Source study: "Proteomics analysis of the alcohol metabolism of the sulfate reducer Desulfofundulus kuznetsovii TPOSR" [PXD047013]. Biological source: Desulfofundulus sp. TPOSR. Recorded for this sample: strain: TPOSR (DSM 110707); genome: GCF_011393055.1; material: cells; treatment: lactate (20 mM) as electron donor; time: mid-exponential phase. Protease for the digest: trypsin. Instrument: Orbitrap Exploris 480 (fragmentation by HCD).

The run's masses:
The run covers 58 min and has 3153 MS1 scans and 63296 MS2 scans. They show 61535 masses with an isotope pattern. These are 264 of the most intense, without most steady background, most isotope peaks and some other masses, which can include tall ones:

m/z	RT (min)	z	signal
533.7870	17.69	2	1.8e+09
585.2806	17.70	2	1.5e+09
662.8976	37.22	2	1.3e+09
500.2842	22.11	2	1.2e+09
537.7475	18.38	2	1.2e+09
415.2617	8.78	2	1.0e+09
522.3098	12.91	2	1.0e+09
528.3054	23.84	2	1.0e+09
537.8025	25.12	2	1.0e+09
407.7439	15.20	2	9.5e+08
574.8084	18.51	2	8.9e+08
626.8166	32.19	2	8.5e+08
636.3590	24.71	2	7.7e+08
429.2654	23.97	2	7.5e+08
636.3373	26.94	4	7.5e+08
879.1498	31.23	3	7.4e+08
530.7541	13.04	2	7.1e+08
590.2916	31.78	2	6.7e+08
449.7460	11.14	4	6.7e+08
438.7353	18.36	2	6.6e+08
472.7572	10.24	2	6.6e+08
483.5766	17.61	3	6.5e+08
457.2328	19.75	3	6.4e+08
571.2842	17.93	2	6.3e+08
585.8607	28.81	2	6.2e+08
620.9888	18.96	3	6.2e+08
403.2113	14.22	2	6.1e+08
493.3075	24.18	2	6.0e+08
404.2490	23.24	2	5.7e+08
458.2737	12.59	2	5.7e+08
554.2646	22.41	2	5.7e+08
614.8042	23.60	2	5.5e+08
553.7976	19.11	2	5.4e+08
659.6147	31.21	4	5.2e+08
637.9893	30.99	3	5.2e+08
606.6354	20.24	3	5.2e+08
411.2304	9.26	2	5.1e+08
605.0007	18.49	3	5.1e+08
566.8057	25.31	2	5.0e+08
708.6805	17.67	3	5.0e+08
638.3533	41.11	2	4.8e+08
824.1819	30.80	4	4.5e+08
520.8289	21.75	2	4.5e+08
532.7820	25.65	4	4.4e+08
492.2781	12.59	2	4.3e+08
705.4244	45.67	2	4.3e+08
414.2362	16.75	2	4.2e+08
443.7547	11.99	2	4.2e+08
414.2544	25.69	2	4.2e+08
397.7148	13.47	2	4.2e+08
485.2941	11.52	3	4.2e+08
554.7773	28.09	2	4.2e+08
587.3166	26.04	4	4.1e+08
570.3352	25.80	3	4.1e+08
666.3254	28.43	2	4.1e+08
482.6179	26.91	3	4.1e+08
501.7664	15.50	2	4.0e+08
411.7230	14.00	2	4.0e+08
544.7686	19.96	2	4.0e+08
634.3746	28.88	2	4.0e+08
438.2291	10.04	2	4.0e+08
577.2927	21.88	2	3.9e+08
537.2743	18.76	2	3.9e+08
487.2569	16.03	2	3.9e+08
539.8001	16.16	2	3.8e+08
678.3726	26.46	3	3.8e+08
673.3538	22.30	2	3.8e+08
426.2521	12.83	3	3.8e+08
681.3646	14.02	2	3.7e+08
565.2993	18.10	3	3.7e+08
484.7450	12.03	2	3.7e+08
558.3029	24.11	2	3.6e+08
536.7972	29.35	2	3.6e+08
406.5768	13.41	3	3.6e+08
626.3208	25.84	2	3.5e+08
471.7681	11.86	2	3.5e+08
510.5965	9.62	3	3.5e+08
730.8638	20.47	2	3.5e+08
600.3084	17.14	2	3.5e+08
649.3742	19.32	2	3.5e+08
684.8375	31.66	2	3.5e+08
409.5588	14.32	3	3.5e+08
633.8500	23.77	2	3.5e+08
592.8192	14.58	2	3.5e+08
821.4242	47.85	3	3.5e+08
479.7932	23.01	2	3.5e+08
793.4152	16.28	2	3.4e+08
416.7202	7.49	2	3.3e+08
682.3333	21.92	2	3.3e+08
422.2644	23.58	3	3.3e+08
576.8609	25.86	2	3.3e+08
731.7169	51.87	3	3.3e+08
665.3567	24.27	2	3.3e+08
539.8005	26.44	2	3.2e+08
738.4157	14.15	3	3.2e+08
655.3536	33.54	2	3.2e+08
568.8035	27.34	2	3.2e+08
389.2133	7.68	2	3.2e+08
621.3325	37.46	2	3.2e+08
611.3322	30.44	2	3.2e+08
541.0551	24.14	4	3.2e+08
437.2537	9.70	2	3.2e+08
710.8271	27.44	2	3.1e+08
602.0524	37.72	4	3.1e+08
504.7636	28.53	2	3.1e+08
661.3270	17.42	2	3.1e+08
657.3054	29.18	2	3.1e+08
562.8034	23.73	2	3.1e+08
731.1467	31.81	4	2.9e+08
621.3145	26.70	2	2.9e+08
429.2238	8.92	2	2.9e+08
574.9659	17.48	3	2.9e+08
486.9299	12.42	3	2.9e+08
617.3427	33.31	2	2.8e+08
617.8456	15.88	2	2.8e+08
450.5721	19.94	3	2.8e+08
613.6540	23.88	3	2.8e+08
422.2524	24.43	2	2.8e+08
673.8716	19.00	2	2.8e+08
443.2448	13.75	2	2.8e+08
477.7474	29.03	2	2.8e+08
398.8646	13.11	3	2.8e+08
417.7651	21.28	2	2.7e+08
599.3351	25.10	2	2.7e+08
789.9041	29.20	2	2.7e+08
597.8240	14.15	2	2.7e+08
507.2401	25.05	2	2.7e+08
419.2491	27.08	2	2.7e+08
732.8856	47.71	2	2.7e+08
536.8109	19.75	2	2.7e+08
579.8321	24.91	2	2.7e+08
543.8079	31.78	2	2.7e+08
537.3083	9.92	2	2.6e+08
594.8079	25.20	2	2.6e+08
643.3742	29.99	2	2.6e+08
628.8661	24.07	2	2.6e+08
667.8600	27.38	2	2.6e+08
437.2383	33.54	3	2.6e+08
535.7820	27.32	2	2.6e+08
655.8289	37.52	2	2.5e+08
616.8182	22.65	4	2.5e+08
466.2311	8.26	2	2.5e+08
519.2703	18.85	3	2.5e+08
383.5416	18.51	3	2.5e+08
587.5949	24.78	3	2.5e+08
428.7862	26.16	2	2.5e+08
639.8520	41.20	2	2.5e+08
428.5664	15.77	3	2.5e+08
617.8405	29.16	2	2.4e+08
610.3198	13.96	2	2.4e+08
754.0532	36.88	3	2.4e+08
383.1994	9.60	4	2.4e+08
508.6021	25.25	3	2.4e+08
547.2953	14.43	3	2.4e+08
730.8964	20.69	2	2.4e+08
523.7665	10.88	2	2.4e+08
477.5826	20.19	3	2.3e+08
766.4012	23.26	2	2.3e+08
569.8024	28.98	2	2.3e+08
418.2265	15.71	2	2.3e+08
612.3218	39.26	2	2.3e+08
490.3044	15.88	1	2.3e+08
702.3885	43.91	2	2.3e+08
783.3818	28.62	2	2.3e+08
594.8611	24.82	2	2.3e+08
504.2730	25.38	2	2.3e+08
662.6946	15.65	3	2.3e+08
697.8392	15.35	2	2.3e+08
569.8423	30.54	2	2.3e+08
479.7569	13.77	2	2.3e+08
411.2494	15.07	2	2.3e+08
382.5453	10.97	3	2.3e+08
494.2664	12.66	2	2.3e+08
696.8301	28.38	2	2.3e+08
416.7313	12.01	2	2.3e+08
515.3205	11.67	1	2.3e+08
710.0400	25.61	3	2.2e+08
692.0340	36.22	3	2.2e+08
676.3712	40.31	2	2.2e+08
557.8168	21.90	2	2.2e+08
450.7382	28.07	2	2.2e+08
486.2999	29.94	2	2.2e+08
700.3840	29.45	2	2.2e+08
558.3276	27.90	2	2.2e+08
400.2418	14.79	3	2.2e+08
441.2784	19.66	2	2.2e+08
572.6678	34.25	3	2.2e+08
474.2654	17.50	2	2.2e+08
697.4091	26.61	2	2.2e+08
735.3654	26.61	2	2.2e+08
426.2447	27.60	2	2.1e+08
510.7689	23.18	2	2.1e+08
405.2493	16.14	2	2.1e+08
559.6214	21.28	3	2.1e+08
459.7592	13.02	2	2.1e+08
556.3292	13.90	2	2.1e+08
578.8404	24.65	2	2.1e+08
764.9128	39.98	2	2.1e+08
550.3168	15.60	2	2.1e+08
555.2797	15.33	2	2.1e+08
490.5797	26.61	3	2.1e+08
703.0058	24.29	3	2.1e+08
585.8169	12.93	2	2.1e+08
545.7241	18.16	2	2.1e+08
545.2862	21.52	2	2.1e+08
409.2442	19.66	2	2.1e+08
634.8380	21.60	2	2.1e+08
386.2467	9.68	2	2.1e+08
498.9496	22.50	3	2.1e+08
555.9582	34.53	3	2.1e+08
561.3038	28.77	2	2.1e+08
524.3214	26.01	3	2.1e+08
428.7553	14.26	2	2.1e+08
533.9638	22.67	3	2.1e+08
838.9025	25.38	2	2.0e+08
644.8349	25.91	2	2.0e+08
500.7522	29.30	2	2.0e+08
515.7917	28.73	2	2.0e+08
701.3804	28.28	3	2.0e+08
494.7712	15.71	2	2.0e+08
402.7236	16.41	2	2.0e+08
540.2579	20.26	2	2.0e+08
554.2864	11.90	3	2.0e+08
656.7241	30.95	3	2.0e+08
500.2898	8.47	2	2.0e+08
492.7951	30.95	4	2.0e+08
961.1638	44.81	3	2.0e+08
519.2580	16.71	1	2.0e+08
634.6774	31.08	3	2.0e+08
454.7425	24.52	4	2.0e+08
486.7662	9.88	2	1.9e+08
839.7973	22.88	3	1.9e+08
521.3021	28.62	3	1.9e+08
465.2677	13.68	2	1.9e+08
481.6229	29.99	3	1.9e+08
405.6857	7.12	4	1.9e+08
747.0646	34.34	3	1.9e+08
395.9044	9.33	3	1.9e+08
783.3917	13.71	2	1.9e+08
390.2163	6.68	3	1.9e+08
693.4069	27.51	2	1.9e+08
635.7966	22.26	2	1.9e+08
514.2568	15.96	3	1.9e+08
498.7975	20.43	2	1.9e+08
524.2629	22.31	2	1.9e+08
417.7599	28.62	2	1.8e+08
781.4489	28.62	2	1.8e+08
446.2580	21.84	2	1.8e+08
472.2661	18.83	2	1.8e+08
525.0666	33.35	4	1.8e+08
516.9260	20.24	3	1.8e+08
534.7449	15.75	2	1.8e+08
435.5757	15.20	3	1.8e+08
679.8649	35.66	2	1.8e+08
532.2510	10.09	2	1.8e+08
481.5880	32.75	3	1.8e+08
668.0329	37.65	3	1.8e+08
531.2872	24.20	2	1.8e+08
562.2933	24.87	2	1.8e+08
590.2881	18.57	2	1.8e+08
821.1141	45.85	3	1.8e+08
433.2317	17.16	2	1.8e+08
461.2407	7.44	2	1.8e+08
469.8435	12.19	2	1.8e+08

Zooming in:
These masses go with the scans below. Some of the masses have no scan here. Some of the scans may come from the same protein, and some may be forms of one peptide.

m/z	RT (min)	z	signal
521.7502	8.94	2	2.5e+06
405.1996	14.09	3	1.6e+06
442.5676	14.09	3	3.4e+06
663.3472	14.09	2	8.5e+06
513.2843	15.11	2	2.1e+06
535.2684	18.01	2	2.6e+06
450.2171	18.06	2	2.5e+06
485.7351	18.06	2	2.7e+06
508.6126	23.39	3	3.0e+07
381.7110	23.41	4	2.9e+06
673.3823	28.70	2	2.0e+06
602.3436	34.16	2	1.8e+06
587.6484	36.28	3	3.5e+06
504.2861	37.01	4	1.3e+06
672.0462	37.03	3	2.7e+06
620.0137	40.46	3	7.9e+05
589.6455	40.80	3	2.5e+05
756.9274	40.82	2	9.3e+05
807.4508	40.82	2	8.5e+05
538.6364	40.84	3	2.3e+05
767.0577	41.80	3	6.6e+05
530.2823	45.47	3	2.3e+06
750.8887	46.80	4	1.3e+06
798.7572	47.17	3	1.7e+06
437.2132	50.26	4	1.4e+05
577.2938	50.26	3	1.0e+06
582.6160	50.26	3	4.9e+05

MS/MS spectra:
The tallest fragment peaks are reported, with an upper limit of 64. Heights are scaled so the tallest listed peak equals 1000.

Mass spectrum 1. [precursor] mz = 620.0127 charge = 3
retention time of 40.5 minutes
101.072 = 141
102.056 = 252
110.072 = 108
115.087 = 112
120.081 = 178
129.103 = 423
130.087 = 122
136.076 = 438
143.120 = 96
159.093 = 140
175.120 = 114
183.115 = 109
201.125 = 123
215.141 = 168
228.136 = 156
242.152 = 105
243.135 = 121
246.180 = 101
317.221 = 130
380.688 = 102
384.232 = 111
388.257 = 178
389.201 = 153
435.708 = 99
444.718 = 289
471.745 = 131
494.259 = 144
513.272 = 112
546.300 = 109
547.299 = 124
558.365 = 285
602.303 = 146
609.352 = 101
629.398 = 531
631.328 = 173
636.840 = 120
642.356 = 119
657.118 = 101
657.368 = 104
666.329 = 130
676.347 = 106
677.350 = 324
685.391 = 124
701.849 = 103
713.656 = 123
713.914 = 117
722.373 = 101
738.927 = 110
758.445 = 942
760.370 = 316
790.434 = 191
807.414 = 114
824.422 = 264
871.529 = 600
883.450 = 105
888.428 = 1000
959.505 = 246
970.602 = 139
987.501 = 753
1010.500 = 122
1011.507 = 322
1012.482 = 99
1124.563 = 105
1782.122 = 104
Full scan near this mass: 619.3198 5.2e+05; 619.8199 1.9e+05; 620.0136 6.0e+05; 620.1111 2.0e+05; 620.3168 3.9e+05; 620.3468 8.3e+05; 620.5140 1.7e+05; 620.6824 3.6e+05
Annotated peaks: y2 = 246.18 | y3 = 317.22 | y4 = 388.26 | y6 = 558.37 | y7 = 629.40 | y8 = 758.45 | y9 = 871.53 | y10 = 970.60 | b3++ = 201.13 | b5 = 631.33 | b6 = 760.37 | b6++ = 380.69 | b7 = 888.43 | b7++ = 444.72 | b8 = 987.50 | b8++ = 494.26 | y1-H2O = 129.10 | y1-NH3 = 130.09 | b4-NH3++ = 243.14 | b7-H2O++ = 435.71 | b12-H2O++ = 677.35 | a8 = 959.51 | internal QV = 228.14 | internal AAV = 242.15 | internal RMT = 389.20 | Q immonium = 101.07 | E immonium = 102.06
Putative peptide: LRMTEEQVIEAAVAAVK
Certainty: 99%
Other contenders: none close
Protein: 2-isopropylmalate synthase (leuA, A0A1M6E579, Desulfofundulus thermosubterraneus)

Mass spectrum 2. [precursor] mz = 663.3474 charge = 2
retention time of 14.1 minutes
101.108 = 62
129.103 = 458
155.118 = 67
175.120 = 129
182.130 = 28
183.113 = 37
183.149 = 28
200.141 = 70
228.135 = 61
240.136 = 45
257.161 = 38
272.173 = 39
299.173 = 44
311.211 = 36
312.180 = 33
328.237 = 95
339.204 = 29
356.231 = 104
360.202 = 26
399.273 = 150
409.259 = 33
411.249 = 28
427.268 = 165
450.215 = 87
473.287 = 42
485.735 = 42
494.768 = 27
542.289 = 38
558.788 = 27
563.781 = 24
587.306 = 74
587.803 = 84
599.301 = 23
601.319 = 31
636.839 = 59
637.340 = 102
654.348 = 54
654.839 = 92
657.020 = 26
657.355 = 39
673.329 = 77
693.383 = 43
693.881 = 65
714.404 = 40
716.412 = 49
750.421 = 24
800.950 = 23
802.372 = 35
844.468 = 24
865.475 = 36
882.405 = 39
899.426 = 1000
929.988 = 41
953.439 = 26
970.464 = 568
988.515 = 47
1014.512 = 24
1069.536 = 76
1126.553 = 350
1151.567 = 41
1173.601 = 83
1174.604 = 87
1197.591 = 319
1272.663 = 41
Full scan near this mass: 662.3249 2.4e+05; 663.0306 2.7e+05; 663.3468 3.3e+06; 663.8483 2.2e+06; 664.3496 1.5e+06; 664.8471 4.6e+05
Annotated peaks: y1 = 175.12 | y2 = 312.18 | y3 = 411.25 | y4 = 542.29 | y5 = 673.33 | y6 = 802.37 | y7 = 899.43 | y7++ = 450.22 | y8 = 970.46 | y8++ = 485.74 | y9 = 1069.54 | y10 = 1126.55 | y10++ = 563.78 | y11 = 1197.59 | y11++ = 599.30 | b2 = 200.14 | b3 = 257.16 | b4 = 356.23 | b5 = 427.27 | b10 = 1014.51 | b11 = 1151.57 | y7-NH3 = 882.41 | y8-NH3 = 953.44 | b2-H2O = 182.13 | b2-NH3 = 183.11 | b3-NH3 = 240.14 | b4-NH3 = 339.20 | b5-H2O = 409.26 | a1 = 101.11 | a4 = 328.24 | a5 = 399.27 | prec-H2O++ = 654.35 | prec-NH3++ = 654.84 | internal AGV = 228.14 | internal AGVA = 299.17
Putative peptide: KAGVAPEMMVHR
Certainty: 99%
Other contenders: none close
Protein: Dihydroxy-acid dehydratase (ilvD, A0A6N7INU7, Desulfofundulus thermobenzoicus)

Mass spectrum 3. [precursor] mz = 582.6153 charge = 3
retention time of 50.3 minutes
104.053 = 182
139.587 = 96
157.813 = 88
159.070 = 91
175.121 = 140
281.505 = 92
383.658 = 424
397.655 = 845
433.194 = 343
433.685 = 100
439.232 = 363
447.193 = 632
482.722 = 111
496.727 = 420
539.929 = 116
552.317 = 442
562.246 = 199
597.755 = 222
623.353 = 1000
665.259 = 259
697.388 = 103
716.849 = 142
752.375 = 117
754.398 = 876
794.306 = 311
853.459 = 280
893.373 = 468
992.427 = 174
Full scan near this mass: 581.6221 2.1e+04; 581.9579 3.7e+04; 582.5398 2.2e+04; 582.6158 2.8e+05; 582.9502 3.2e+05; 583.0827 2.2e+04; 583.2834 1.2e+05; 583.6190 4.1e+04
Annotated peaks: y1 = 175.12 | y3 = 439.23 | y4 = 552.32 | y5 = 623.35 | y6 = 754.40 | y7 = 853.46 | y12++ = 716.85 | y13++ = 752.38 | y14+++ = 539.93 | b7 = 665.26 | b8 = 794.31 | b9 = 893.37 | b10 = 992.43 | M immonium = 104.05
Putative peptide: AGNAALEEVVMALYTR with a calcium ion in place of two protons (+37.947 Da); the site is not settled
Certainty: 90%
Other contenders: none close
Protein: 2-isopropylmalate synthase (leuA, A0A1M6E579, Desulfofundulus thermosubterraneus)

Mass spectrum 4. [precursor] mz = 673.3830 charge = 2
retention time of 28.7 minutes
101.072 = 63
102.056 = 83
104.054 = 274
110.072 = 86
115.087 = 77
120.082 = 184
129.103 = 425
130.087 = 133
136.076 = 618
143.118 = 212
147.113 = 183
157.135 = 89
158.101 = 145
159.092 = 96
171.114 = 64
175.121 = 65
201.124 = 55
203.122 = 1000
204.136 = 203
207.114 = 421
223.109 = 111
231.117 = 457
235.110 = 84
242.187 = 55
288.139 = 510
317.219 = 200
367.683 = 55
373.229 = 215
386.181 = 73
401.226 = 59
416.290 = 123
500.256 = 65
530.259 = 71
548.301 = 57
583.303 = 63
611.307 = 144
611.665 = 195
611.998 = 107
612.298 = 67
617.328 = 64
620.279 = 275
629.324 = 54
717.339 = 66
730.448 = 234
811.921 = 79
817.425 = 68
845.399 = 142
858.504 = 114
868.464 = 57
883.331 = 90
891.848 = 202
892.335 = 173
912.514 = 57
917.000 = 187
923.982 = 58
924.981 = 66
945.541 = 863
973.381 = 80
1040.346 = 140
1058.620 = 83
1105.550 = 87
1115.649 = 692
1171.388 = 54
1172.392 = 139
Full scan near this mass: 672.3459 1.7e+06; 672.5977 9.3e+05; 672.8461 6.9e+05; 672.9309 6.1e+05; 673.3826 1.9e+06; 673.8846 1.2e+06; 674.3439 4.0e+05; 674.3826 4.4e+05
Annotated peaks: y1 = 147.11 | y2 = 204.14 | y3 = 317.22 | y4 = 416.29 | y7 = 730.45 | y8 = 858.50 | y9 = 945.54 | y10 = 1058.62 | y11 = 1115.65 | b2 = 231.12 | b3 = 288.14 | b4 = 401.23 | y1-H2O = 129.10 | y1-NH3 = 130.09 | a2 = 203.12 | a4 = 373.23 | internal GI-CO = 143.12 | internal GI = 171.11 | internal IS = 201.12 | Q immonium = 101.07 | M immonium = 104.05
Putative peptide: MVGISQSNLVLGK
Certainty: 99%
Other contenders: none close
Protein: 2-isopropylmalate synthase (leuA, A0A1M6E579, Desulfofundulus thermosubterraneus)

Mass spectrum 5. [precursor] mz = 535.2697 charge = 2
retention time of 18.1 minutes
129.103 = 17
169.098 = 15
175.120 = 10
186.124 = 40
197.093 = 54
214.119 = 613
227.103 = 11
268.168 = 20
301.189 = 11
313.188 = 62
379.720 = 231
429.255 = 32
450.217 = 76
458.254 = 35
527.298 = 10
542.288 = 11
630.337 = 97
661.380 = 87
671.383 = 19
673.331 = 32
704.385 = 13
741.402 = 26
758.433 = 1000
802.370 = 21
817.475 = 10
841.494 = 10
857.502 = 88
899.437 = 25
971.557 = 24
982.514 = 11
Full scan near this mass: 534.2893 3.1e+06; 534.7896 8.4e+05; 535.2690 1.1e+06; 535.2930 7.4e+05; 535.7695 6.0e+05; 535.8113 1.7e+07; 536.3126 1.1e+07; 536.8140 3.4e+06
Relative to scan 2, this peptide measures about 256.16 Da lighter. Shared peaks include scan 2's y1, y4, y5, y6, y7 and y7++.
Annotated peaks: y1 = 175.12 | y4 = 542.29 | y5 = 673.33 | y6 = 802.37 | y7 = 899.44 | y7++ = 450.22 | b3 = 268.17
Putative peptide: VAPEMMVHR
Certainty: 90%
Other contenders: none close
Protein: Dihydroxy-acid dehydratase (ilvD, A0A6N7INU7, Desulfofundulus thermobenzoicus)

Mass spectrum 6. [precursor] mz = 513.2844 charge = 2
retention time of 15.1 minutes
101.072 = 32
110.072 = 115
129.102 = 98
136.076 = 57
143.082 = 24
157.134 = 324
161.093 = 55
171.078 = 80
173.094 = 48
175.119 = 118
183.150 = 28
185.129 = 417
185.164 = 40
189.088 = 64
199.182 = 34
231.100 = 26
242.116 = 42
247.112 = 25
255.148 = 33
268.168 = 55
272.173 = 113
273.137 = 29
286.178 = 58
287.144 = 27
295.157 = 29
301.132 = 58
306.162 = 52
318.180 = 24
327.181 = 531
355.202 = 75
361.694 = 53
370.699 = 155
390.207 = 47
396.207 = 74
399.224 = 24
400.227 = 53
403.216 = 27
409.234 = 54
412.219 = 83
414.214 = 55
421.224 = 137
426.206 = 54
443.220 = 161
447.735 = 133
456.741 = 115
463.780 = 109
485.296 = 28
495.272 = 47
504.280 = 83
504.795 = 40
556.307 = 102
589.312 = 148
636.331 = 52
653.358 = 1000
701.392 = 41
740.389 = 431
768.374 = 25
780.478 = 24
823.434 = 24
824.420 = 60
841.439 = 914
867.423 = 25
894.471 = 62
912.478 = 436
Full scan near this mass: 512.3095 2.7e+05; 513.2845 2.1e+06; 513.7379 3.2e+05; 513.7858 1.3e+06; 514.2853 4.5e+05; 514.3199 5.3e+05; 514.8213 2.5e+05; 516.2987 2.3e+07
Annotated peaks: y1 = 175.12 | y2 = 306.16 | y3 = 443.22 | y4 = 556.31 | y5 = 653.36 | y5++ = 327.18 | y6 = 740.39 | y6++ = 370.70 | y7 = 841.44 | y7++ = 421.22 | y8 = 912.48 | y8++ = 456.74 | b2 = 185.13 | b3 = 286.18 | y5-NH3 = 636.33 | y6-H2O++ = 361.69 | y7-H2O = 823.43 | y7-NH3 = 824.42 | y7-H2O++ = 412.22 | y8-H2O = 894.47 | y8-H2O++ = 447.74 | b3-H2O = 268.17 | b4-H2O = 355.20 | a2 = 157.13 | prec-H2O++ = 504.28 | internal TS-CO = 161.09 | internal TS-H2O = 171.08 | internal AT = 173.09 | internal TS = 189.09 | internal TSPI = 399.22 | H immonium = 110.07
Putative peptide: IATSPIHMR
Certainty: 99%
Other contenders: none close
Protein: 2-isopropylmalate synthase (leuA, A0A1M6E579, Desulfofundulus thermosubterraneus)

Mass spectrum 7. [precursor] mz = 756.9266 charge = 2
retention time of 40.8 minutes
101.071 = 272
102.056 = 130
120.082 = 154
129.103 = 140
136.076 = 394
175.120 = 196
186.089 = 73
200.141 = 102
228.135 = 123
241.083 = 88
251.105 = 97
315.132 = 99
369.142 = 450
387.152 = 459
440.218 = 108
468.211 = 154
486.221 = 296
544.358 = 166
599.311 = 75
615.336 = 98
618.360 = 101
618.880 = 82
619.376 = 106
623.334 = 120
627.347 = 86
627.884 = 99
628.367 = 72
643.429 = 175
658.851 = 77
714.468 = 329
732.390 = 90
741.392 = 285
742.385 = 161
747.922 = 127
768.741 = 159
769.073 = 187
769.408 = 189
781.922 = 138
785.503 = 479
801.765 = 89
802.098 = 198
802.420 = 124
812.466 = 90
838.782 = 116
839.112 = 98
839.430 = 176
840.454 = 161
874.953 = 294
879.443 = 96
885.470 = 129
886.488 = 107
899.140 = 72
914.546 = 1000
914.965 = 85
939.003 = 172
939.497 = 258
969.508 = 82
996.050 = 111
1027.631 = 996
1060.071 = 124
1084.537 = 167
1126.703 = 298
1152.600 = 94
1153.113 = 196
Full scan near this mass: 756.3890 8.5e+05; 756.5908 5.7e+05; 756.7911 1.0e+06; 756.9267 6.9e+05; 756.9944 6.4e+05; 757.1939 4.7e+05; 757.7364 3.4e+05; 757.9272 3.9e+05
Annotated peaks: y1 = 175.12 | y5 = 544.36 | y6 = 643.43 | y7 = 714.47 | y8 = 785.50 | y9 = 914.55 | y10 = 1027.63 | y11 = 1126.70 | y12++ = 627.88 | b3 = 387.15 | b4 = 486.22 | b5 = 599.31 | y12-H2O++ = 618.88 | y12-NH3++ = 619.38 | b2-H2O = 241.08 | b3-H2O = 369.14 | b4-H2O = 468.21 | a1 = 102.06 | prec-H2O++ = 747.92 | internal QV-CO = 200.14 | internal QV = 228.14 | Q immonium = 101.07
Putative peptide: EEQVIEAAVAAVKR
Certainty: 99%
Other contenders: none close
Protein: 2-isopropylmalate synthase (leuA, A0A1M6E579, Desulfofundulus thermosubterraneus)

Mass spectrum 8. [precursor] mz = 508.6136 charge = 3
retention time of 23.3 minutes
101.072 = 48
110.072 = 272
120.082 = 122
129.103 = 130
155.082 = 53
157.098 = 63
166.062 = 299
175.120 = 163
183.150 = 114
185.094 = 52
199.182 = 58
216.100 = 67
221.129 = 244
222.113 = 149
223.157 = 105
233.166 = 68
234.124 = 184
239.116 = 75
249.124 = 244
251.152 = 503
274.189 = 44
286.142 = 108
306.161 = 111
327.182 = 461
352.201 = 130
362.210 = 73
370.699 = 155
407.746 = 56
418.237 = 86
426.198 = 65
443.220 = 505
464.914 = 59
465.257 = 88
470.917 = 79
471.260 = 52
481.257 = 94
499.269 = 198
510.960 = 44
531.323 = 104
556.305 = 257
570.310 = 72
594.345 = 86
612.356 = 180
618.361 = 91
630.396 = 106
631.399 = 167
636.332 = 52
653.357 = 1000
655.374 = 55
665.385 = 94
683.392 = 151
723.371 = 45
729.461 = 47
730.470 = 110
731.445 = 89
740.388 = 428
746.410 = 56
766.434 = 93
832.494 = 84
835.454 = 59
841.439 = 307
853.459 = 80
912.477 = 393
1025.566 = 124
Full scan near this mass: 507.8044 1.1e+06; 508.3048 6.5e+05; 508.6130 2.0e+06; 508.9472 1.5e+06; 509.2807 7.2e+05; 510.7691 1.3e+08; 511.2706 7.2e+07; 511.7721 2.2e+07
Relative to scan 6, the neutral mass is about 498.26 Da heavier. Recurring here: that scan's y3, y4, y5, y5++, y6, y6++, y7 and y8. Moved by the same mass: that scan's b2 to 683.39 (b6 here).
Annotated peaks: y1 = 175.12 | y2 = 306.16 | y3 = 443.22 | y3++ = 222.11 | y4 = 556.31 | y5 = 653.36 | y5++ = 327.18 | y6 = 740.39 | y6++ = 370.70 | y7 = 841.44 | y8 = 912.48 | y9 = 1025.57 | y12+++ = 470.92 | b2 = 251.15 | b3 = 352.20 | b4 = 499.27 | b5 = 612.36 | b6 = 683.39 | y3-NH3 = 426.20 | y5-NH3 = 636.33 | y6-NH3 = 723.37 | b4-H2O = 481.26 | b5-H2O = 594.35 | b6-H2O = 665.39 | b7-H2O = 766.43 | b8-H2O = 853.46 | a2 = 223.16 | internal SP-CO = 157.10 | internal SP = 185.09 | internal TF-CO = 221.13 | internal HT = 239.12 | internal TF = 249.12 | internal TSP = 286.14 | internal TFI = 362.21 | H immonium = 110.07 | F immonium = 120.08
Putative peptide: IHTFIATSPIHMR
Certainty: 99%
Other contenders: none close
Protein: 2-isopropylmalate synthase (leuA, A0A1M6E579, Desulfofundulus thermosubterraneus)

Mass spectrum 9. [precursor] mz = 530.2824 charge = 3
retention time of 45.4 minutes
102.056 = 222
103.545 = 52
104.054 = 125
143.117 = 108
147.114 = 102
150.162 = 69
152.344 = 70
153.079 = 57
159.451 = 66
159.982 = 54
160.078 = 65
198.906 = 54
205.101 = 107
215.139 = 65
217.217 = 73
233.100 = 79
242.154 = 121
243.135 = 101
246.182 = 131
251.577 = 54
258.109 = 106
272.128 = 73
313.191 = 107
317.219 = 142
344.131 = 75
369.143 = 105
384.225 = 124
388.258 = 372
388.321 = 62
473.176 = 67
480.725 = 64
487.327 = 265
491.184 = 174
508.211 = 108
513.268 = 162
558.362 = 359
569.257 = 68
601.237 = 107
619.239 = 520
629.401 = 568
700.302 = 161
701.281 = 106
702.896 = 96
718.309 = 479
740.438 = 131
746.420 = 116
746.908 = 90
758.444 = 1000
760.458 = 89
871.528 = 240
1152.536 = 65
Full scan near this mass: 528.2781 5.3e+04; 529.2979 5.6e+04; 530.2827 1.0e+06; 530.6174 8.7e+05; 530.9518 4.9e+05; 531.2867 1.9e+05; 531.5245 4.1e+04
Against scan 1, this peptide measures about 269.19 Da lighter. Recurring here: scan 1's y2, y3, y4, y6, y7, y8 and y9. Moved by the same mass: that scan's b6 to 491.18 (b4 here), b7 to 619.24 (b5 here), b8 to 718.31 (b6 here).
Annotated peaks: y1 = 147.11 | y2 = 246.18 | y3 = 317.22 | y4 = 388.26 | y5 = 487.33 | y6 = 558.36 | y7 = 629.40 | y8 = 758.44 | y9 = 871.53 | b2 = 233.10 | b4 = 491.18 | b5 = 619.24 | b6 = 718.31 | y8-H2O = 740.44 | b3-H2O = 344.13 | b4-H2O = 473.18 | b5-H2O = 601.24 | b6-H2O = 700.30 | b6-NH3 = 701.28 | a2 = 205.10 | internal IE-CO = 215.14 | internal IE = 243.14 | internal EQ = 258.11 | internal EAA = 272.13 | internal AAVA = 313.19 | E immonium = 102.06 | M immonium = 104.05
Putative peptide: MTEEQVIEAAVAAVK
Certainty: 99%
Other contenders: none close
Protein: 2-isopropylmalate synthase (leuA, A0A1M6E579, Desulfofundulus thermosubterraneus)

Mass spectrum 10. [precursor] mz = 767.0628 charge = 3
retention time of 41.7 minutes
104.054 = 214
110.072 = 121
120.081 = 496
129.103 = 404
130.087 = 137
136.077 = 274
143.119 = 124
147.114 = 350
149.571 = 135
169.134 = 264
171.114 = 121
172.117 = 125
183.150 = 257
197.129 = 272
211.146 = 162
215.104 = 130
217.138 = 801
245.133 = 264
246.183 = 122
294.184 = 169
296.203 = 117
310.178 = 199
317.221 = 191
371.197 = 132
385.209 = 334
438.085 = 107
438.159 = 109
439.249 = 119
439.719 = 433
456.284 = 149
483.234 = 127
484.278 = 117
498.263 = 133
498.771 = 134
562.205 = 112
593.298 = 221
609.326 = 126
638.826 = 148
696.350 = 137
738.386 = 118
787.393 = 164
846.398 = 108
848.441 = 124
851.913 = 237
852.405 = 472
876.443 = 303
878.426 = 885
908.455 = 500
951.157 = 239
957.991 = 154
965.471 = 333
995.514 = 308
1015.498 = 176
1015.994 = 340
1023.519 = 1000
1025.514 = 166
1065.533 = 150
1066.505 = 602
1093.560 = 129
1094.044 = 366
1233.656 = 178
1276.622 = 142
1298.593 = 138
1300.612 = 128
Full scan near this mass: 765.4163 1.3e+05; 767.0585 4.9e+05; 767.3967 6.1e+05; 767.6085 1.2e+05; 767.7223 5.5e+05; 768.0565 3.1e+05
Annotated peaks: y1 = 147.11 | y2 = 246.18 | y3 = 317.22 | y5 = 609.33 | y8 = 878.43 | y8++ = 439.72 | y9 = 965.47 | y9++ = 483.23 | y10 = 1066.51 | y12++ = 638.83 | y16++ = 851.91 | y17++ = 908.46 | y18++ = 957.99 | y19++ = 1015.50 | y21++ = 1093.56 | b2 = 171.11 | b4 = 385.21 | b5 = 484.28 | b9 = 876.44 | b10 = 1023.52 | b12 = 1233.66 | y1-H2O = 129.10 | y1-NH3 = 130.09 | a2 = 143.12 | a5 = 456.28 | internal PI-CO = 183.15 | internal PI = 211.15 | internal VD = 215.10 | internal GVDV = 371.20 | F immonium = 120.08 | Y immonium = 136.08 | y19++ isotope = 1015.99
Putative peptide: LGVDVIEAGFPITSPGDYEAVK and a sodium ion in place of a proton (+21.982 Da), position not fixed by the fragments
Certainty: 90%
Other contenders: none close
Protein: 2-isopropylmalate synthase (leuA, A0A1M6E579, Desulfofundulus thermosubterraneus)

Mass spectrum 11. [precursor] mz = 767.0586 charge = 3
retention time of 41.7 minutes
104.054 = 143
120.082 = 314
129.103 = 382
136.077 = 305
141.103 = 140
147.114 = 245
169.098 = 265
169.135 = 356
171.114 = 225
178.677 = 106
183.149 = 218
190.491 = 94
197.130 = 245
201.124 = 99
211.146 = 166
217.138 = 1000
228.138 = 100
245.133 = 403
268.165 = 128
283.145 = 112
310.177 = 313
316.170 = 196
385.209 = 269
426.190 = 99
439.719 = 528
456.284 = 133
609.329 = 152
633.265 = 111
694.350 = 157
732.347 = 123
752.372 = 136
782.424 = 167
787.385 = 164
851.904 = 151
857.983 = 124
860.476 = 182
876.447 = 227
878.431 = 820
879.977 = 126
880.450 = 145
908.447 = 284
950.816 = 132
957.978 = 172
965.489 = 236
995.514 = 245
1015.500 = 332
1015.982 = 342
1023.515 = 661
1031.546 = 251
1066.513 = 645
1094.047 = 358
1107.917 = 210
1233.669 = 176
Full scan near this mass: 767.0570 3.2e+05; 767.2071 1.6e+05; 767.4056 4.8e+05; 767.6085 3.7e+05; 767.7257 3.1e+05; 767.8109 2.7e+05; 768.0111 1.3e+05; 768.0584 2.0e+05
The same precursor as scan 10 and at about the same time. Recurring here: that scan's y5, y8, y8++, y10, y16++, y17++, y18++ and y19++.
Annotated peaks: y1 = 147.11 | y5 = 609.33 | y8 = 878.43 | y8++ = 439.72 | y10 = 1066.51 | y16++ = 851.90 | y17++ = 908.45 | y18++ = 957.98 | y19++ = 1015.50 | b2 = 171.11 | b4 = 385.21 | b9 = 876.45 | b10 = 1023.52 | b12 = 1233.67 | y1-H2O = 129.10 | internal PI-CO = 183.15 | internal PI = 211.15 | F immonium = 120.08 | Y immonium = 136.08
Putative peptide: LGVDVIEAGFPITSPGDYEAVK with a sodium ion in place of a proton (+21.982 Da); the site is not settled
Certainty: 90%
Other contenders: none close
Protein: 2-isopropylmalate synthase (leuA, A0A1M6E579, Desulfofundulus thermosubterraneus)

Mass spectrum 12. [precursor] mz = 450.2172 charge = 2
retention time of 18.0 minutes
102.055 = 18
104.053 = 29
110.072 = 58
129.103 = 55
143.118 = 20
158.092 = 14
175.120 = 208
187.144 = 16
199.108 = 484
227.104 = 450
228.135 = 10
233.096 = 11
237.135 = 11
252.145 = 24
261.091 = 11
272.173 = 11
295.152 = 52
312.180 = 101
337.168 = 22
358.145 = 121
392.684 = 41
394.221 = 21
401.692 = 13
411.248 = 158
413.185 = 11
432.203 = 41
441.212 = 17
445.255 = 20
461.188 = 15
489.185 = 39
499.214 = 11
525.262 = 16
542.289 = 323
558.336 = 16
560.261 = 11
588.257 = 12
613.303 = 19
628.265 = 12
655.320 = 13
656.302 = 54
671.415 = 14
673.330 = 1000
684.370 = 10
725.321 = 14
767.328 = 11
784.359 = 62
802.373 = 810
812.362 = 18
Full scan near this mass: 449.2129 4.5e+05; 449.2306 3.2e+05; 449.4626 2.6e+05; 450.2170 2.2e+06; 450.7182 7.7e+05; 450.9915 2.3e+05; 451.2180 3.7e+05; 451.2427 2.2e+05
Compared with scan 5, this peptide measures about 170.10 Da lighter. The peaks in common include that scan's y1, y4, y5 and y6.
Annotated peaks: y1 = 175.12 | y2 = 312.18 | y3 = 411.25 | y4 = 542.29 | y5 = 673.33 | y5++ = 337.17 | y6 = 802.37 | y6++ = 401.69 | b2 = 227.10 | b3 = 358.15 | b4 = 489.19 | b5 = 588.26 | b6 = 725.32 | y1-NH3 = 158.09 | y2-NH3 = 295.15 | y3-NH3 = 394.22 | y4-NH3 = 525.26 | y5-NH3 = 656.30 | y6-H2O = 784.36 | y6-H2O++ = 392.68 | a2 = 199.11 | a4 = 461.19 | a5 = 560.26 | prec-H2O++ = 441.21 | internal EM-CO = 233.10 | internal VH = 237.14 | internal EM = 261.09 | internal MMVH = 499.21 | E immonium = 102.06 | M immonium = 104.05 | H immonium = 110.07
Putative peptide: PEMMVHR
Certainty: 99%
Other contenders: none close
Protein: Dihydroxy-acid dehydratase (ilvD, A0A6N7INU7, Desulfofundulus thermobenzoicus)

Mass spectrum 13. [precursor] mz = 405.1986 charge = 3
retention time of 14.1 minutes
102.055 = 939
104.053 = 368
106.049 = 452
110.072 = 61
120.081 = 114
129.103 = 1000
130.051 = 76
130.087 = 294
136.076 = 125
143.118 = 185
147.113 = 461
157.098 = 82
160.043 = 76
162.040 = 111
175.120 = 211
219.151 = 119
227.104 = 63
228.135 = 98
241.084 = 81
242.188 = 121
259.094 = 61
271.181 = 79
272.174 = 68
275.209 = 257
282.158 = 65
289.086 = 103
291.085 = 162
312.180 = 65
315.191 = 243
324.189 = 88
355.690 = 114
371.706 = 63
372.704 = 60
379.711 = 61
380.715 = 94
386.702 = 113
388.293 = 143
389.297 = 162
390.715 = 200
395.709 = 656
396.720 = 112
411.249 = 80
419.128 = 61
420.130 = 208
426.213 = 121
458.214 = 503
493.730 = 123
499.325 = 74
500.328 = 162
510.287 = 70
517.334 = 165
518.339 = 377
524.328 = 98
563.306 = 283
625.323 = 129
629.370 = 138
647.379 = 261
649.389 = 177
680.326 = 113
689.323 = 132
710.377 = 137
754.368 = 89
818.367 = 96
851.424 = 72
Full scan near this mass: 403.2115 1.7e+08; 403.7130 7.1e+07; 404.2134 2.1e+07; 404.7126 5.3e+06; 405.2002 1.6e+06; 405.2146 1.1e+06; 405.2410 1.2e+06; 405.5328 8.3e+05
Relative to scan 2, the neutral mass is about 112.11 Da lighter. Shared peaks include that scan's y1, y2 and y3.
Annotated peaks: y1 = 175.12 | y2 = 312.18 | y3 = 411.25 | y5 = 689.32 | y6 = 818.37 | y7++ = 458.21 | y8++ = 493.73 | b3 = 228.14 | y5-CH4SO = 625.32 | y6-CH4SO = 754.37 | y7-CH4SO = 851.42 | y7-CH4SO++ = 426.21 | E immonium = 102.06 | M immonium = 104.05 | H immonium = 110.07
Putative peptide: AGVAPEMM[Oxidation]VHR
Certainty: 60%
Other contenders: AGVAPEM[Oxidation]MVHR 30%
Protein: Dihydroxy-acid dehydratase (ilvD, A0A6N7INU7, Desulfofundulus thermobenzoicus)

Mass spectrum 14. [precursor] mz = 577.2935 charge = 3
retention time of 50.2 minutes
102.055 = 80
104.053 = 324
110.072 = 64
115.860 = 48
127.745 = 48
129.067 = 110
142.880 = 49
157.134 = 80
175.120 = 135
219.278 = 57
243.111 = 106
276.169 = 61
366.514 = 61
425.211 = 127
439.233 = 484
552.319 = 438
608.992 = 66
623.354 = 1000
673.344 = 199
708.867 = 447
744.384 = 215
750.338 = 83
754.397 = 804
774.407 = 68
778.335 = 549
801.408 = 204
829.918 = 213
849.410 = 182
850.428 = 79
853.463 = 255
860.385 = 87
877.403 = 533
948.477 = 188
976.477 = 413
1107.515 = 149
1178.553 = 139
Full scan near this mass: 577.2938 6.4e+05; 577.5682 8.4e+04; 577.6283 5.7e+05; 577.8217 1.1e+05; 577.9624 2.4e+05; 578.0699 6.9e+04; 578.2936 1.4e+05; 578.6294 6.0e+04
Relative to scan 3, the neutral mass is about 15.97 Da lighter. Shared peaks include that scan's y1, y3, y4, y5, y6 and y7. Shifted by that mass, divided by the ion's charge: that scan's b8 to 778.34, b9 to 877.40, b10 to 976.48, y12++ to 708.87, y13++ to 744.38.
Annotated peaks: y1 = 175.12 | y2 = 276.17 | y3 = 439.23 | y4 = 552.32 | y5 = 623.35 | y6 = 754.40 | y7 = 853.46 | y11++ = 673.34 | y12++ = 708.87 | y13++ = 744.38 | y14++ = 801.41 | y15++ = 829.92 | b2 = 129.07 | b3 = 243.11 | b8 = 778.34 | b9 = 877.40 | b10 = 976.48 | b11 = 1107.52 | b12 = 1178.55 | b9-NH3 = 860.39 | a9 = 849.41 | a10 = 948.48 | E immonium = 102.06 | M immonium = 104.05
Putative peptide: AGNAALEEVVMALYTR plus a sodium ion in place of a proton (+21.982 Da), site not determined
Certainty: 90%
Other contenders: none close
Protein: 2-isopropylmalate synthase (leuA, A0A1M6E579, Desulfofundulus thermosubterraneus)

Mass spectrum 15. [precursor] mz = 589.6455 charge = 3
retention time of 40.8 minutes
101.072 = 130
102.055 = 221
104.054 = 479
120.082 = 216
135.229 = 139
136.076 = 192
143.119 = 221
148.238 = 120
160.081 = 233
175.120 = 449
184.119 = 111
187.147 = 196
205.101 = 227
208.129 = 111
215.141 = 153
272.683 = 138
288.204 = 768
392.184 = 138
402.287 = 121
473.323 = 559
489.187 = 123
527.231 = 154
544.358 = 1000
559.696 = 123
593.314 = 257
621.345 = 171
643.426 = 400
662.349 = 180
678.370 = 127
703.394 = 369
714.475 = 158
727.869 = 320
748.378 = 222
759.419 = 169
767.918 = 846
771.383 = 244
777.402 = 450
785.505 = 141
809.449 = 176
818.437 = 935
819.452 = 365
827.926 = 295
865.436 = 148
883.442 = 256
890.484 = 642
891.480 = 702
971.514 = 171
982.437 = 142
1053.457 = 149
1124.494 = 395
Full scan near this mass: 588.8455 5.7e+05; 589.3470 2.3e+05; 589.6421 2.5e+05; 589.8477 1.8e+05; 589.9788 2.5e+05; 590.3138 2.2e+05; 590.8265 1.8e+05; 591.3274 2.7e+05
Relative to scan 7, the neutral mass is about 254.08 Da heavier. Recurring here: scan 7's y1, y5, y6, y7 and y8.
Annotated peaks: y1 = 175.12 | y3 = 402.29 | y4 = 473.32 | y5 = 544.36 | y5++ = 272.68 | y6 = 643.43 | y7 = 714.48 | y8 = 785.51 | y13++ = 703.39 | y14++ = 767.92 | y15++ = 818.44 | b9 = 1053.46 | b10 = 1124.49 | a2 = 205.10 | Q immonium = 101.07 | E immonium = 102.06 | M immonium = 104.05
Putative peptide: MTEEQVIEAAVAAVKR plus a sodium ion in place of a proton (+21.982 Da), site not determined
Certainty: 90%
Other contenders: none close
Protein: 2-isopropylmalate synthase (leuA, A0A1M6E579, Desulfofundulus thermosubterraneus)

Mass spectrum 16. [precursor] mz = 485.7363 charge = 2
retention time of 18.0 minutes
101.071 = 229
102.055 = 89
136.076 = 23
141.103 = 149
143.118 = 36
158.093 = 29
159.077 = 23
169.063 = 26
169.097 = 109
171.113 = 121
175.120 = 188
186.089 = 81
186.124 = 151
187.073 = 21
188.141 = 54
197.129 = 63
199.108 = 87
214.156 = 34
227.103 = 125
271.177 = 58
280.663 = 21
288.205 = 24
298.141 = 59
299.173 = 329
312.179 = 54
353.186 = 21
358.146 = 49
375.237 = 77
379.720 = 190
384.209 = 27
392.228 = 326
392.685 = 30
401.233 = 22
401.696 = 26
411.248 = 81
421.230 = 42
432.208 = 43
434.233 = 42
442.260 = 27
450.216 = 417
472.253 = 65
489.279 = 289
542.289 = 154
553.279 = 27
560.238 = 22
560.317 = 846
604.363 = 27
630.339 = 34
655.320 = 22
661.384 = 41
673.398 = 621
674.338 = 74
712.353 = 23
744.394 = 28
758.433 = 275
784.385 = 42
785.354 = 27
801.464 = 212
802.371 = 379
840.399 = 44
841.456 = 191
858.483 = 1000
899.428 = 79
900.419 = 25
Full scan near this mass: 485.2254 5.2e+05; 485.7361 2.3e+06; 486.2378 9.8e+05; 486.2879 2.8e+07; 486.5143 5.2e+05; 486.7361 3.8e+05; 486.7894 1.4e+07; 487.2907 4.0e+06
Against scan 12, the neutral mass is about 71.04 Da heavier. The two peak together, so the shorter may have broken off the longer in the ion source. The peaks in common include scan 12's y1, y2, y3, y4 and y6. Shifted by that mass: scan 12's b2 to 298.14 (b3 here).
Annotated peaks: y1 = 175.12 | y2 = 312.18 | y3 = 411.25 | y4 = 542.29 | y6 = 802.37 | y7 = 899.43 | y7++ = 450.22 | b2 = 169.10 | b3 = 298.14 | y1-NH3 = 158.09 | y6-NH3 = 785.35 | y6-H2O++ = 392.69 | a2 = 141.10 | internal PEM = 358.15 | E immonium = 102.06
Putative peptide: APEMMVHR
Certainty: 99%
Other contenders: none close
Protein: Dihydroxy-acid dehydratase (ilvD, A0A6N7INU7, Desulfofundulus thermobenzoicus)

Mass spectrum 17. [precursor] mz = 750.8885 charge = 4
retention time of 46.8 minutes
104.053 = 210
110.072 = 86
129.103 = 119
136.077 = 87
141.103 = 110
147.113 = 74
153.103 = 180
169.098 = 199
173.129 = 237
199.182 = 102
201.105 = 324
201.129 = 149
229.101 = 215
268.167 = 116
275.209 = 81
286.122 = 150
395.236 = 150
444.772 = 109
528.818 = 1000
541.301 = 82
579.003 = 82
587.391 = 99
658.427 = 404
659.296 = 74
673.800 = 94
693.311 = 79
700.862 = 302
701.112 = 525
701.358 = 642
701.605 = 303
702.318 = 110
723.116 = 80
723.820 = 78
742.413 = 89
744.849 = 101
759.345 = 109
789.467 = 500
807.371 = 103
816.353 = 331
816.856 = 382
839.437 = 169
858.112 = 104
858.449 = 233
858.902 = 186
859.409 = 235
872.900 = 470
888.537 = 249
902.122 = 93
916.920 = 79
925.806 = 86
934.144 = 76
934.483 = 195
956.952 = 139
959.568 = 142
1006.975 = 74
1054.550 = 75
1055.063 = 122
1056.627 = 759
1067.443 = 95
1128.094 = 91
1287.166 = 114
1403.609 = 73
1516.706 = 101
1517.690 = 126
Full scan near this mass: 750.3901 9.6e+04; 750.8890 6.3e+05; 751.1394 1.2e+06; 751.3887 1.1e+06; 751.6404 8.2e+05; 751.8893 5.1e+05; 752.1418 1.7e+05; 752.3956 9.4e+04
Annotated peaks: y1 = 147.11 | y2 = 275.21 | y5 = 587.39 | y6 = 658.43 | y7 = 789.47 | y7++ = 395.24 | y8 = 888.54 | y8++ = 444.77 | y9 = 959.57 | y10 = 1056.63 | y10++ = 528.82 | y15++ = 742.41 | y24+++ = 858.11 | b13 = 1517.69 | b13++ = 759.35 | y1-H2O = 129.10 | b8-H2O = 859.41 | internal GIP = 268.17 | internal PM[Oxidation]GPFF = 693.31 | M immonium = 104.05 | H immonium = 110.07 | y24+++ isotope = 858.45
Putative peptide: LAPM[Oxidation]GPFFM[Oxidation]QDLHEAGGIPAVMAQLAKK
Certainty: 90%
Other contenders: none close
Protein: Dihydroxy-acid dehydratase (ilvD, A0A6N7INU7, Desulfofundulus thermobenzoicus)

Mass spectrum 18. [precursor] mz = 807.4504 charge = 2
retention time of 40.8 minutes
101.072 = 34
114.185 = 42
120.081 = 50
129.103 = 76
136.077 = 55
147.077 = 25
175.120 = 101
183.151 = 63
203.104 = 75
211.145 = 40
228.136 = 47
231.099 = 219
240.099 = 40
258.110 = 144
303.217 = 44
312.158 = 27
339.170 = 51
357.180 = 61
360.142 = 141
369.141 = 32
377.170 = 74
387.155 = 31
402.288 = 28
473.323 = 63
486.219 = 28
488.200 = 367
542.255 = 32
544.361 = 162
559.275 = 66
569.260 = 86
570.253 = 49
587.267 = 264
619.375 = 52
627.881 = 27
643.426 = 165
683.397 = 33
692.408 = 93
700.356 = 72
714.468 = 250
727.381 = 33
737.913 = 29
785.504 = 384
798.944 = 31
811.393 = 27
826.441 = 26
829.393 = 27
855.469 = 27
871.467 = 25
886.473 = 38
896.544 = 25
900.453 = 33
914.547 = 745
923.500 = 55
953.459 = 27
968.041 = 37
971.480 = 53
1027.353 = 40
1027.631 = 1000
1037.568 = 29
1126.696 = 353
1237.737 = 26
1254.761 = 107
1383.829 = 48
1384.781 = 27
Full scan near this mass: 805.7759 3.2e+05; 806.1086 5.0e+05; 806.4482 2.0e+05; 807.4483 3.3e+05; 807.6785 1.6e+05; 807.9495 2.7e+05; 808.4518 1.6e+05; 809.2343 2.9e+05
Against scan 7, the neutral mass is about 101.05 Da heavier. The two peak together, so the shorter may have broken off the longer in the ion source. The peaks in common include scan 7's y5, y6, y7, y8, y9, y10, y11 and y12++. Shifted by that mass: that scan's b3 to 488.20 (b4 here), b4 to 587.27 (b5 here), b5 to 700.36 (b6 here).
Annotated peaks: y1 = 175.12 | y2 = 303.22 | y3 = 402.29 | y4 = 473.32 | y5 = 544.36 | y6 = 643.43 | y7 = 714.47 | y8 = 785.50 | y9 = 914.55 | y10 = 1027.63 | y11 = 1126.70 | y12 = 1254.76 | y12++ = 627.88 | y13++ = 692.41 | b2 = 231.10 | b3 = 360.14 | b4 = 488.20 | b5 = 587.27 | b6 = 700.36 | b7 = 829.39 | b9 = 971.48 | y9-H2O = 896.54 | y12-NH3 = 1237.74 | y12-NH3++ = 619.38 | y13-H2O++ = 683.40 | b5-H2O = 569.26 | b7-H2O = 811.39 | b9-H2O = 953.46 | a2 = 203.10 | a5 = 559.28 | prec-NH3++ = 798.94 | internal QV = 228.14 | internal EQ-H2O = 240.10 | internal EQ = 258.11 | internal EQV-H2O = 339.17 | internal EQV = 357.18 | internal EEQ-H2O = 369.14 | internal EEQ = 387.16 | internal EEQV = 486.22 | Q immonium = 101.07
Putative peptide: TEEQVIEAAVAAVKR
Certainty: 99%
Other contenders: none close
Protein: 2-isopropylmalate synthase (leuA, A0A1M6E579, Desulfofundulus thermosubterraneus)

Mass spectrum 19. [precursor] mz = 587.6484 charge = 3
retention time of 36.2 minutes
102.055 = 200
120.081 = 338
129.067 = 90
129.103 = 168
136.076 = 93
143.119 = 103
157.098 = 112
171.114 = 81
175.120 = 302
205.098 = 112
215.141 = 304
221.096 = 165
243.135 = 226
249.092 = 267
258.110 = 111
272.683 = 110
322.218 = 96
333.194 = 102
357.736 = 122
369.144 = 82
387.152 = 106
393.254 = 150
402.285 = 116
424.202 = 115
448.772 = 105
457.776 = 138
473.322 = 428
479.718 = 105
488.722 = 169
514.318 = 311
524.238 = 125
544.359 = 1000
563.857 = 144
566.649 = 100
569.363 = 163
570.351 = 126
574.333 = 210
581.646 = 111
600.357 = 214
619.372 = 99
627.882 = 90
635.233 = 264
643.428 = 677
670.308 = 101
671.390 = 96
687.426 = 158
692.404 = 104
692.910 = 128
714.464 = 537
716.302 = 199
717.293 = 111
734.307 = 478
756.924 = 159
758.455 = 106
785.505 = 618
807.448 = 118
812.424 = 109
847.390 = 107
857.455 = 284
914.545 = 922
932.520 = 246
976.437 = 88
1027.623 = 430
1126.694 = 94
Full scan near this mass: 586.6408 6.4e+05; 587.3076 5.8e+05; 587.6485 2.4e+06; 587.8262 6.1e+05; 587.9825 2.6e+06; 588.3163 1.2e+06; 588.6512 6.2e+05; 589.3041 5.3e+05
Compared with scan 15, this peptide measures about 5.99 Da lighter. Shared peaks include scan 15's y1, y3, y4, y5, y5++, y6, y7 and y8.
Annotated peaks: y1 = 175.12 | y3 = 402.29 | y4 = 473.32 | y5 = 544.36 | y5++ = 272.68 | y6 = 643.43 | y6++ = 322.22 | y7 = 714.46 | y7++ = 357.74 | y8 = 785.51 | y8++ = 393.25 | y9 = 914.55 | y9++ = 457.78 | y10 = 1027.62 | y10++ = 514.32 | y11 = 1126.69 | y11++ = 563.86 | y12++ = 627.88 | y13++ = 692.40 | y14++ = 756.92 | y15++ = 807.45 | b2 = 249.09 | b5 = 635.23 | b6 = 734.31 | b7 = 847.39 | b8 = 976.44 | y9-H2O++ = 448.77 | y12-NH3++ = 619.37 | b6-CH4SO = 670.31 | b6-H2O = 716.30 | a2 = 221.10 | prec-H2O+++ = 581.65 | internal AV-CO = 143.12 | internal AV = 171.11 | internal IE-CO = 215.14 | internal IE = 243.14 | internal EQ = 258.11 | internal EEQ-H2O = 369.14 | internal EEQ = 387.15 | E immonium = 102.06 | y13++ isotope = 692.91
Putative peptide: M[Oxidation]TEEQVIEAAVAAVKR
Certainty: 99%
Other contenders: none close
Protein: 2-isopropylmalate synthase (leuA, A0A1M6E579, Desulfofundulus thermosubterraneus)

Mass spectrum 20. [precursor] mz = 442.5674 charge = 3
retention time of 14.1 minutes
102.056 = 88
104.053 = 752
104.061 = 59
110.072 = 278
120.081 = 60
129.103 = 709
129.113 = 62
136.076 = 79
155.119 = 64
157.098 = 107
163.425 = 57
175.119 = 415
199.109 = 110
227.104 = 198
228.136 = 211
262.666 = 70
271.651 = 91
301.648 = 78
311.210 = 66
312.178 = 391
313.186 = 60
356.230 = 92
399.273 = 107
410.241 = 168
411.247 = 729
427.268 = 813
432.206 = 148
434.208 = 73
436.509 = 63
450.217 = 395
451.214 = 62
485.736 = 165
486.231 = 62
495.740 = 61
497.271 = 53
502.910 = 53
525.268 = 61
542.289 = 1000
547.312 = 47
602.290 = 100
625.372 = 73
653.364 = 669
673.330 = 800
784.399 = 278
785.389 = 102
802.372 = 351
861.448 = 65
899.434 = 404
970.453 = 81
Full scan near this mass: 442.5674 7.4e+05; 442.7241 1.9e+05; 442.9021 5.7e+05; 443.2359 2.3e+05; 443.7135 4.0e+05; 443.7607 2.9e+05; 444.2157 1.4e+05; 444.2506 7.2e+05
Same neutral mass as scan 2, in a different charge state and at about the same time. Shared peaks include that scan's y3, y4, y5, y6, y7, y7++, y8 and y8++.
Annotated peaks: y1 = 175.12 | y2 = 312.18 | y3 = 411.25 | y4 = 542.29 | y4++ = 271.65 | y5 = 673.33 | y6 = 802.37 | y7 = 899.43 | y7++ = 450.22 | y8 = 970.45 | y8++ = 485.74 | b4 = 356.23 | b5 = 427.27 | b6++ = 262.67 | b7 = 653.36 | b8 = 784.40 | y4-NH3 = 525.27 | b3-H2O++ = 120.08 | b5-NH3 = 410.24 | a5 = 399.27 | a7 = 625.37 | internal GV-CO = 129.10 | internal GV = 157.10 | internal PE-CO = 199.11 | internal PE = 227.10 | internal AGV = 228.14 | E immonium = 102.06 | M immonium = 104.05 | H immonium = 110.07 | R immonium = 129.11
Putative peptide: KAGVAPEMMVHR
Certainty: 99%
Other contenders: none close
Protein: Dihydroxy-acid dehydratase (ilvD, A0A6N7INU7, Desulfofundulus thermobenzoicus)

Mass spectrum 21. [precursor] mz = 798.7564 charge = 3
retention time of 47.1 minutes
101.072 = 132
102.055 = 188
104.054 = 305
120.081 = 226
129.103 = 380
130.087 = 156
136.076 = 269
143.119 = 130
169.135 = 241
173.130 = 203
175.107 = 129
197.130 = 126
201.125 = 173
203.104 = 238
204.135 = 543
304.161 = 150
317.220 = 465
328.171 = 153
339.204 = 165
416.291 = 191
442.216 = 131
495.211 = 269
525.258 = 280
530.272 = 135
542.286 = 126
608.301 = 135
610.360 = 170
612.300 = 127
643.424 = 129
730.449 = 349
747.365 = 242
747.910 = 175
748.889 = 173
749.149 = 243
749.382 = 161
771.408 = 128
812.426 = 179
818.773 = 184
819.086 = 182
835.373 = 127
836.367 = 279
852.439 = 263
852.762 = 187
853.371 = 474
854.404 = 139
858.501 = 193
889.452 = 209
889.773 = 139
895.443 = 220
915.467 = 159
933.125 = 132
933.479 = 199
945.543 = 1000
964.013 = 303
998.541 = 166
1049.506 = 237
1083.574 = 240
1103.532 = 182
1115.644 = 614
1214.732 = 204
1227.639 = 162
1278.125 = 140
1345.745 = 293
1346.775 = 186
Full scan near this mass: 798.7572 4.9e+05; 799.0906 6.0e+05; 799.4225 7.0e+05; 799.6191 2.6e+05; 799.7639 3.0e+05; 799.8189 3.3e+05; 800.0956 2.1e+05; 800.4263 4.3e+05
Compared with scan 4, the neutral mass is about 1048.50 Da heavier. Shared peaks include scan 4's y2, y3, y4, y7, y8, y9 and y11.
Annotated peaks: y2 = 204.14 | y3 = 317.22 | y4 = 416.29 | y6 = 643.42 | y7 = 730.45 | y8 = 858.50 | y9 = 945.54 | y11 = 1115.64 | y12 = 1214.73 | y13 = 1345.75 | b2 = 203.10 | b4 = 495.21 | b5 = 608.30 | b7 = 853.37 | b9 = 1049.51 | y1-H2O = 129.10 | y1-NH3 = 130.09 | b7-H2O = 835.37 | b7-NH3 = 836.37 | a2 = 175.11 | internal PV-CO = 169.14 | internal IS-CO = 173.13 | internal PV = 197.13 | internal IS = 201.13 | internal PVM = 328.17 | internal MNPV = 442.22 | Q immonium = 101.07 | E immonium = 102.06 | M immonium = 104.05 | Y immonium = 136.08
Putative peptide: TTYEIMNPVMVGISQSNLVLGK
Certainty: 99%
Other contenders: none close
Protein: 2-isopropylmalate synthase (leuA, A0A1M6E579, Desulfofundulus thermosubterraneus)

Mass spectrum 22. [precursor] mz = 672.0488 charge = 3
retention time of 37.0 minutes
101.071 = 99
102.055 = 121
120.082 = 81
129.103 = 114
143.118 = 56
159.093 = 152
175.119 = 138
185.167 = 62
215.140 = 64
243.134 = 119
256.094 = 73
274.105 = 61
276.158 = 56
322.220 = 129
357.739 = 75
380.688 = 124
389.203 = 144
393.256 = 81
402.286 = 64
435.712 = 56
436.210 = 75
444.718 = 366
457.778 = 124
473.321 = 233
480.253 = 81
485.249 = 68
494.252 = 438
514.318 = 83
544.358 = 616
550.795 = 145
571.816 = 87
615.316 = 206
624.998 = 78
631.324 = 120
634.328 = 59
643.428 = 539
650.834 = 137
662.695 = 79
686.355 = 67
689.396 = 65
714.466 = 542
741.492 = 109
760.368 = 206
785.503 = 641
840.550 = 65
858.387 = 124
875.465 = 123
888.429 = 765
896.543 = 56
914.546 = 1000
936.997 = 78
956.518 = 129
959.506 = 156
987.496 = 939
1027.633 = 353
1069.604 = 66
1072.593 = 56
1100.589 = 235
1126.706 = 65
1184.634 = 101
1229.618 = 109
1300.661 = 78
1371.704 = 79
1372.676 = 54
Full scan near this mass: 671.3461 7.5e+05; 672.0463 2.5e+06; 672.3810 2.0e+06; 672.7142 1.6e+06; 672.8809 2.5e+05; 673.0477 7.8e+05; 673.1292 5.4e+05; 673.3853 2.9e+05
Against scan 1, this peptide measures about 156.11 Da heavier. The peaks in common include that scan's b5, b6, b6++, b7, b7++, b8 and b8++. Shifted by that mass: scan 1's y2 to 402.29 (y3 here), y3 to 473.32 (y4 here), y4 to 544.36 (y5 here), y6 to 714.47 (y7 here), y7 to 785.50 (y8 here).
Annotated peaks: y1 = 175.12 | y3 = 402.29 | y4 = 473.32 | y5 = 544.36 | y6 = 643.43 | y6++ = 322.22 | y7 = 714.47 | y7++ = 357.74 | y8 = 785.50 | y8++ = 393.26 | y9 = 914.55 | y9++ = 457.78 | y10 = 1027.63 | y10++ = 514.32 | y11 = 1126.71 | b5 = 631.32 | b6 = 760.37 | b6++ = 380.69 | b7 = 888.43 | b7++ = 444.72 | b8 = 987.50 | b8++ = 494.25 | b9 = 1100.59 | b9++ = 550.80 | b10 = 1229.62 | b10++ = 615.32 | b11 = 1300.66 | b11++ = 650.83 | b12 = 1371.70 | b12++ = 686.36 | y9-H2O = 896.54 | b4-NH3++ = 243.13 | b7-H2O++ = 435.71 | b7-NH3++ = 436.21 | a8 = 959.51 | a9 = 1072.59 | Q immonium = 101.07 | E immonium = 102.06
Putative peptide: LRMTEEQVIEAAVAAVKR
Certainty: 99%
Other contenders: none close
Protein: 2-isopropylmalate synthase (leuA, A0A1M6E579, Desulfofundulus thermosubterraneus)

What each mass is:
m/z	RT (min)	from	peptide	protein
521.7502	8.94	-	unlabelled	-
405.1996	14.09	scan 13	AGVAPEMM[Oxidation]VHR (site uncertain)	ilvD
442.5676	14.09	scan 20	KAGVAPEMMVHR	ilvD
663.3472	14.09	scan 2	KAGVAPEMMVHR	ilvD
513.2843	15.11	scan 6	IATSPIHMR	leuA
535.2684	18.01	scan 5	VAPEMMVHR	ilvD
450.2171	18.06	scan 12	PEMMVHR	ilvD
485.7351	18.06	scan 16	APEMMVHR	ilvD
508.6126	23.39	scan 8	IHTFIATSPIHMR	leuA
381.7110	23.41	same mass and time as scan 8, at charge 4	IHTFIATSPIHMR	leuA
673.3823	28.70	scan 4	MVGISQSNLVLGK	leuA
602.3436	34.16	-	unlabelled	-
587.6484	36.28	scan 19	M[Oxidation]TEEQVIEAAVAAVKR	leuA
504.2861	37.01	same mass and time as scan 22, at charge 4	LRMTEEQVIEAAVAAVKR	leuA
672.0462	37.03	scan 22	LRMTEEQVIEAAVAAVKR	leuA
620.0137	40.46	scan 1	LRMTEEQVIEAAVAAVK	leuA
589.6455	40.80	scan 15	MTEEQVIEAAVAAVKR with a sodium ion in place of a proton (+21.982 Da); the site is not settled	leuA
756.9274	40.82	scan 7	EEQVIEAAVAAVKR	leuA
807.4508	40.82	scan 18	TEEQVIEAAVAAVKR	leuA
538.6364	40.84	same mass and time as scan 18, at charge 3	TEEQVIEAAVAAVKR	leuA
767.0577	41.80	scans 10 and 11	LGVDVIEAGFPITSPGDYEAVK and a sodium ion in place of a proton (+21.982 Da), position not fixed by the fragments	leuA
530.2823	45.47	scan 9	MTEEQVIEAAVAAVK	leuA
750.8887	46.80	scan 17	LAPM[Oxidation]GPFFM[Oxidation]QDLHEAGGIPAVMAQLAKK	ilvD
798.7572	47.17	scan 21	TTYEIMNPVMVGISQSNLVLGK	leuA
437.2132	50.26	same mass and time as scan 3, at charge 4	AGNAALEEVVMALYTR plus a calcium ion in place of two protons (+37.947 Da), site not determined	leuA
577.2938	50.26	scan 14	AGNAALEEVVMALYTR, carrying a sodium ion in place of a proton (+21.982 Da) at an undetermined site	leuA
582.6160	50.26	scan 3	AGNAALEEVVMALYTR and a calcium ion in place of two protons (+37.947 Da), position not fixed by the fragments	leuA

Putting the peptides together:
- Scans 1, 3, 4, 6, 7, 8, 9, 10, 11, 14, 15, 18, 19, 21 and 22: 12 peptides of 2-isopropylmalate synthase (leuA, A0A1M6E579, Desulfofundulus thermosubterraneus). These scans cover residues 38-59, 96-108, 111-128, 236-251 and 309-330 of its 514 residues.
- Scans 2, 5, 12, 13, 16, 17 and 20: 6 peptides of Dihydroxy-acid dehydratase (ilvD, A0A6N7INU7, Desulfofundulus thermobenzoicus). These scans cover residues 303-330 and 389-400 of its 552 residues.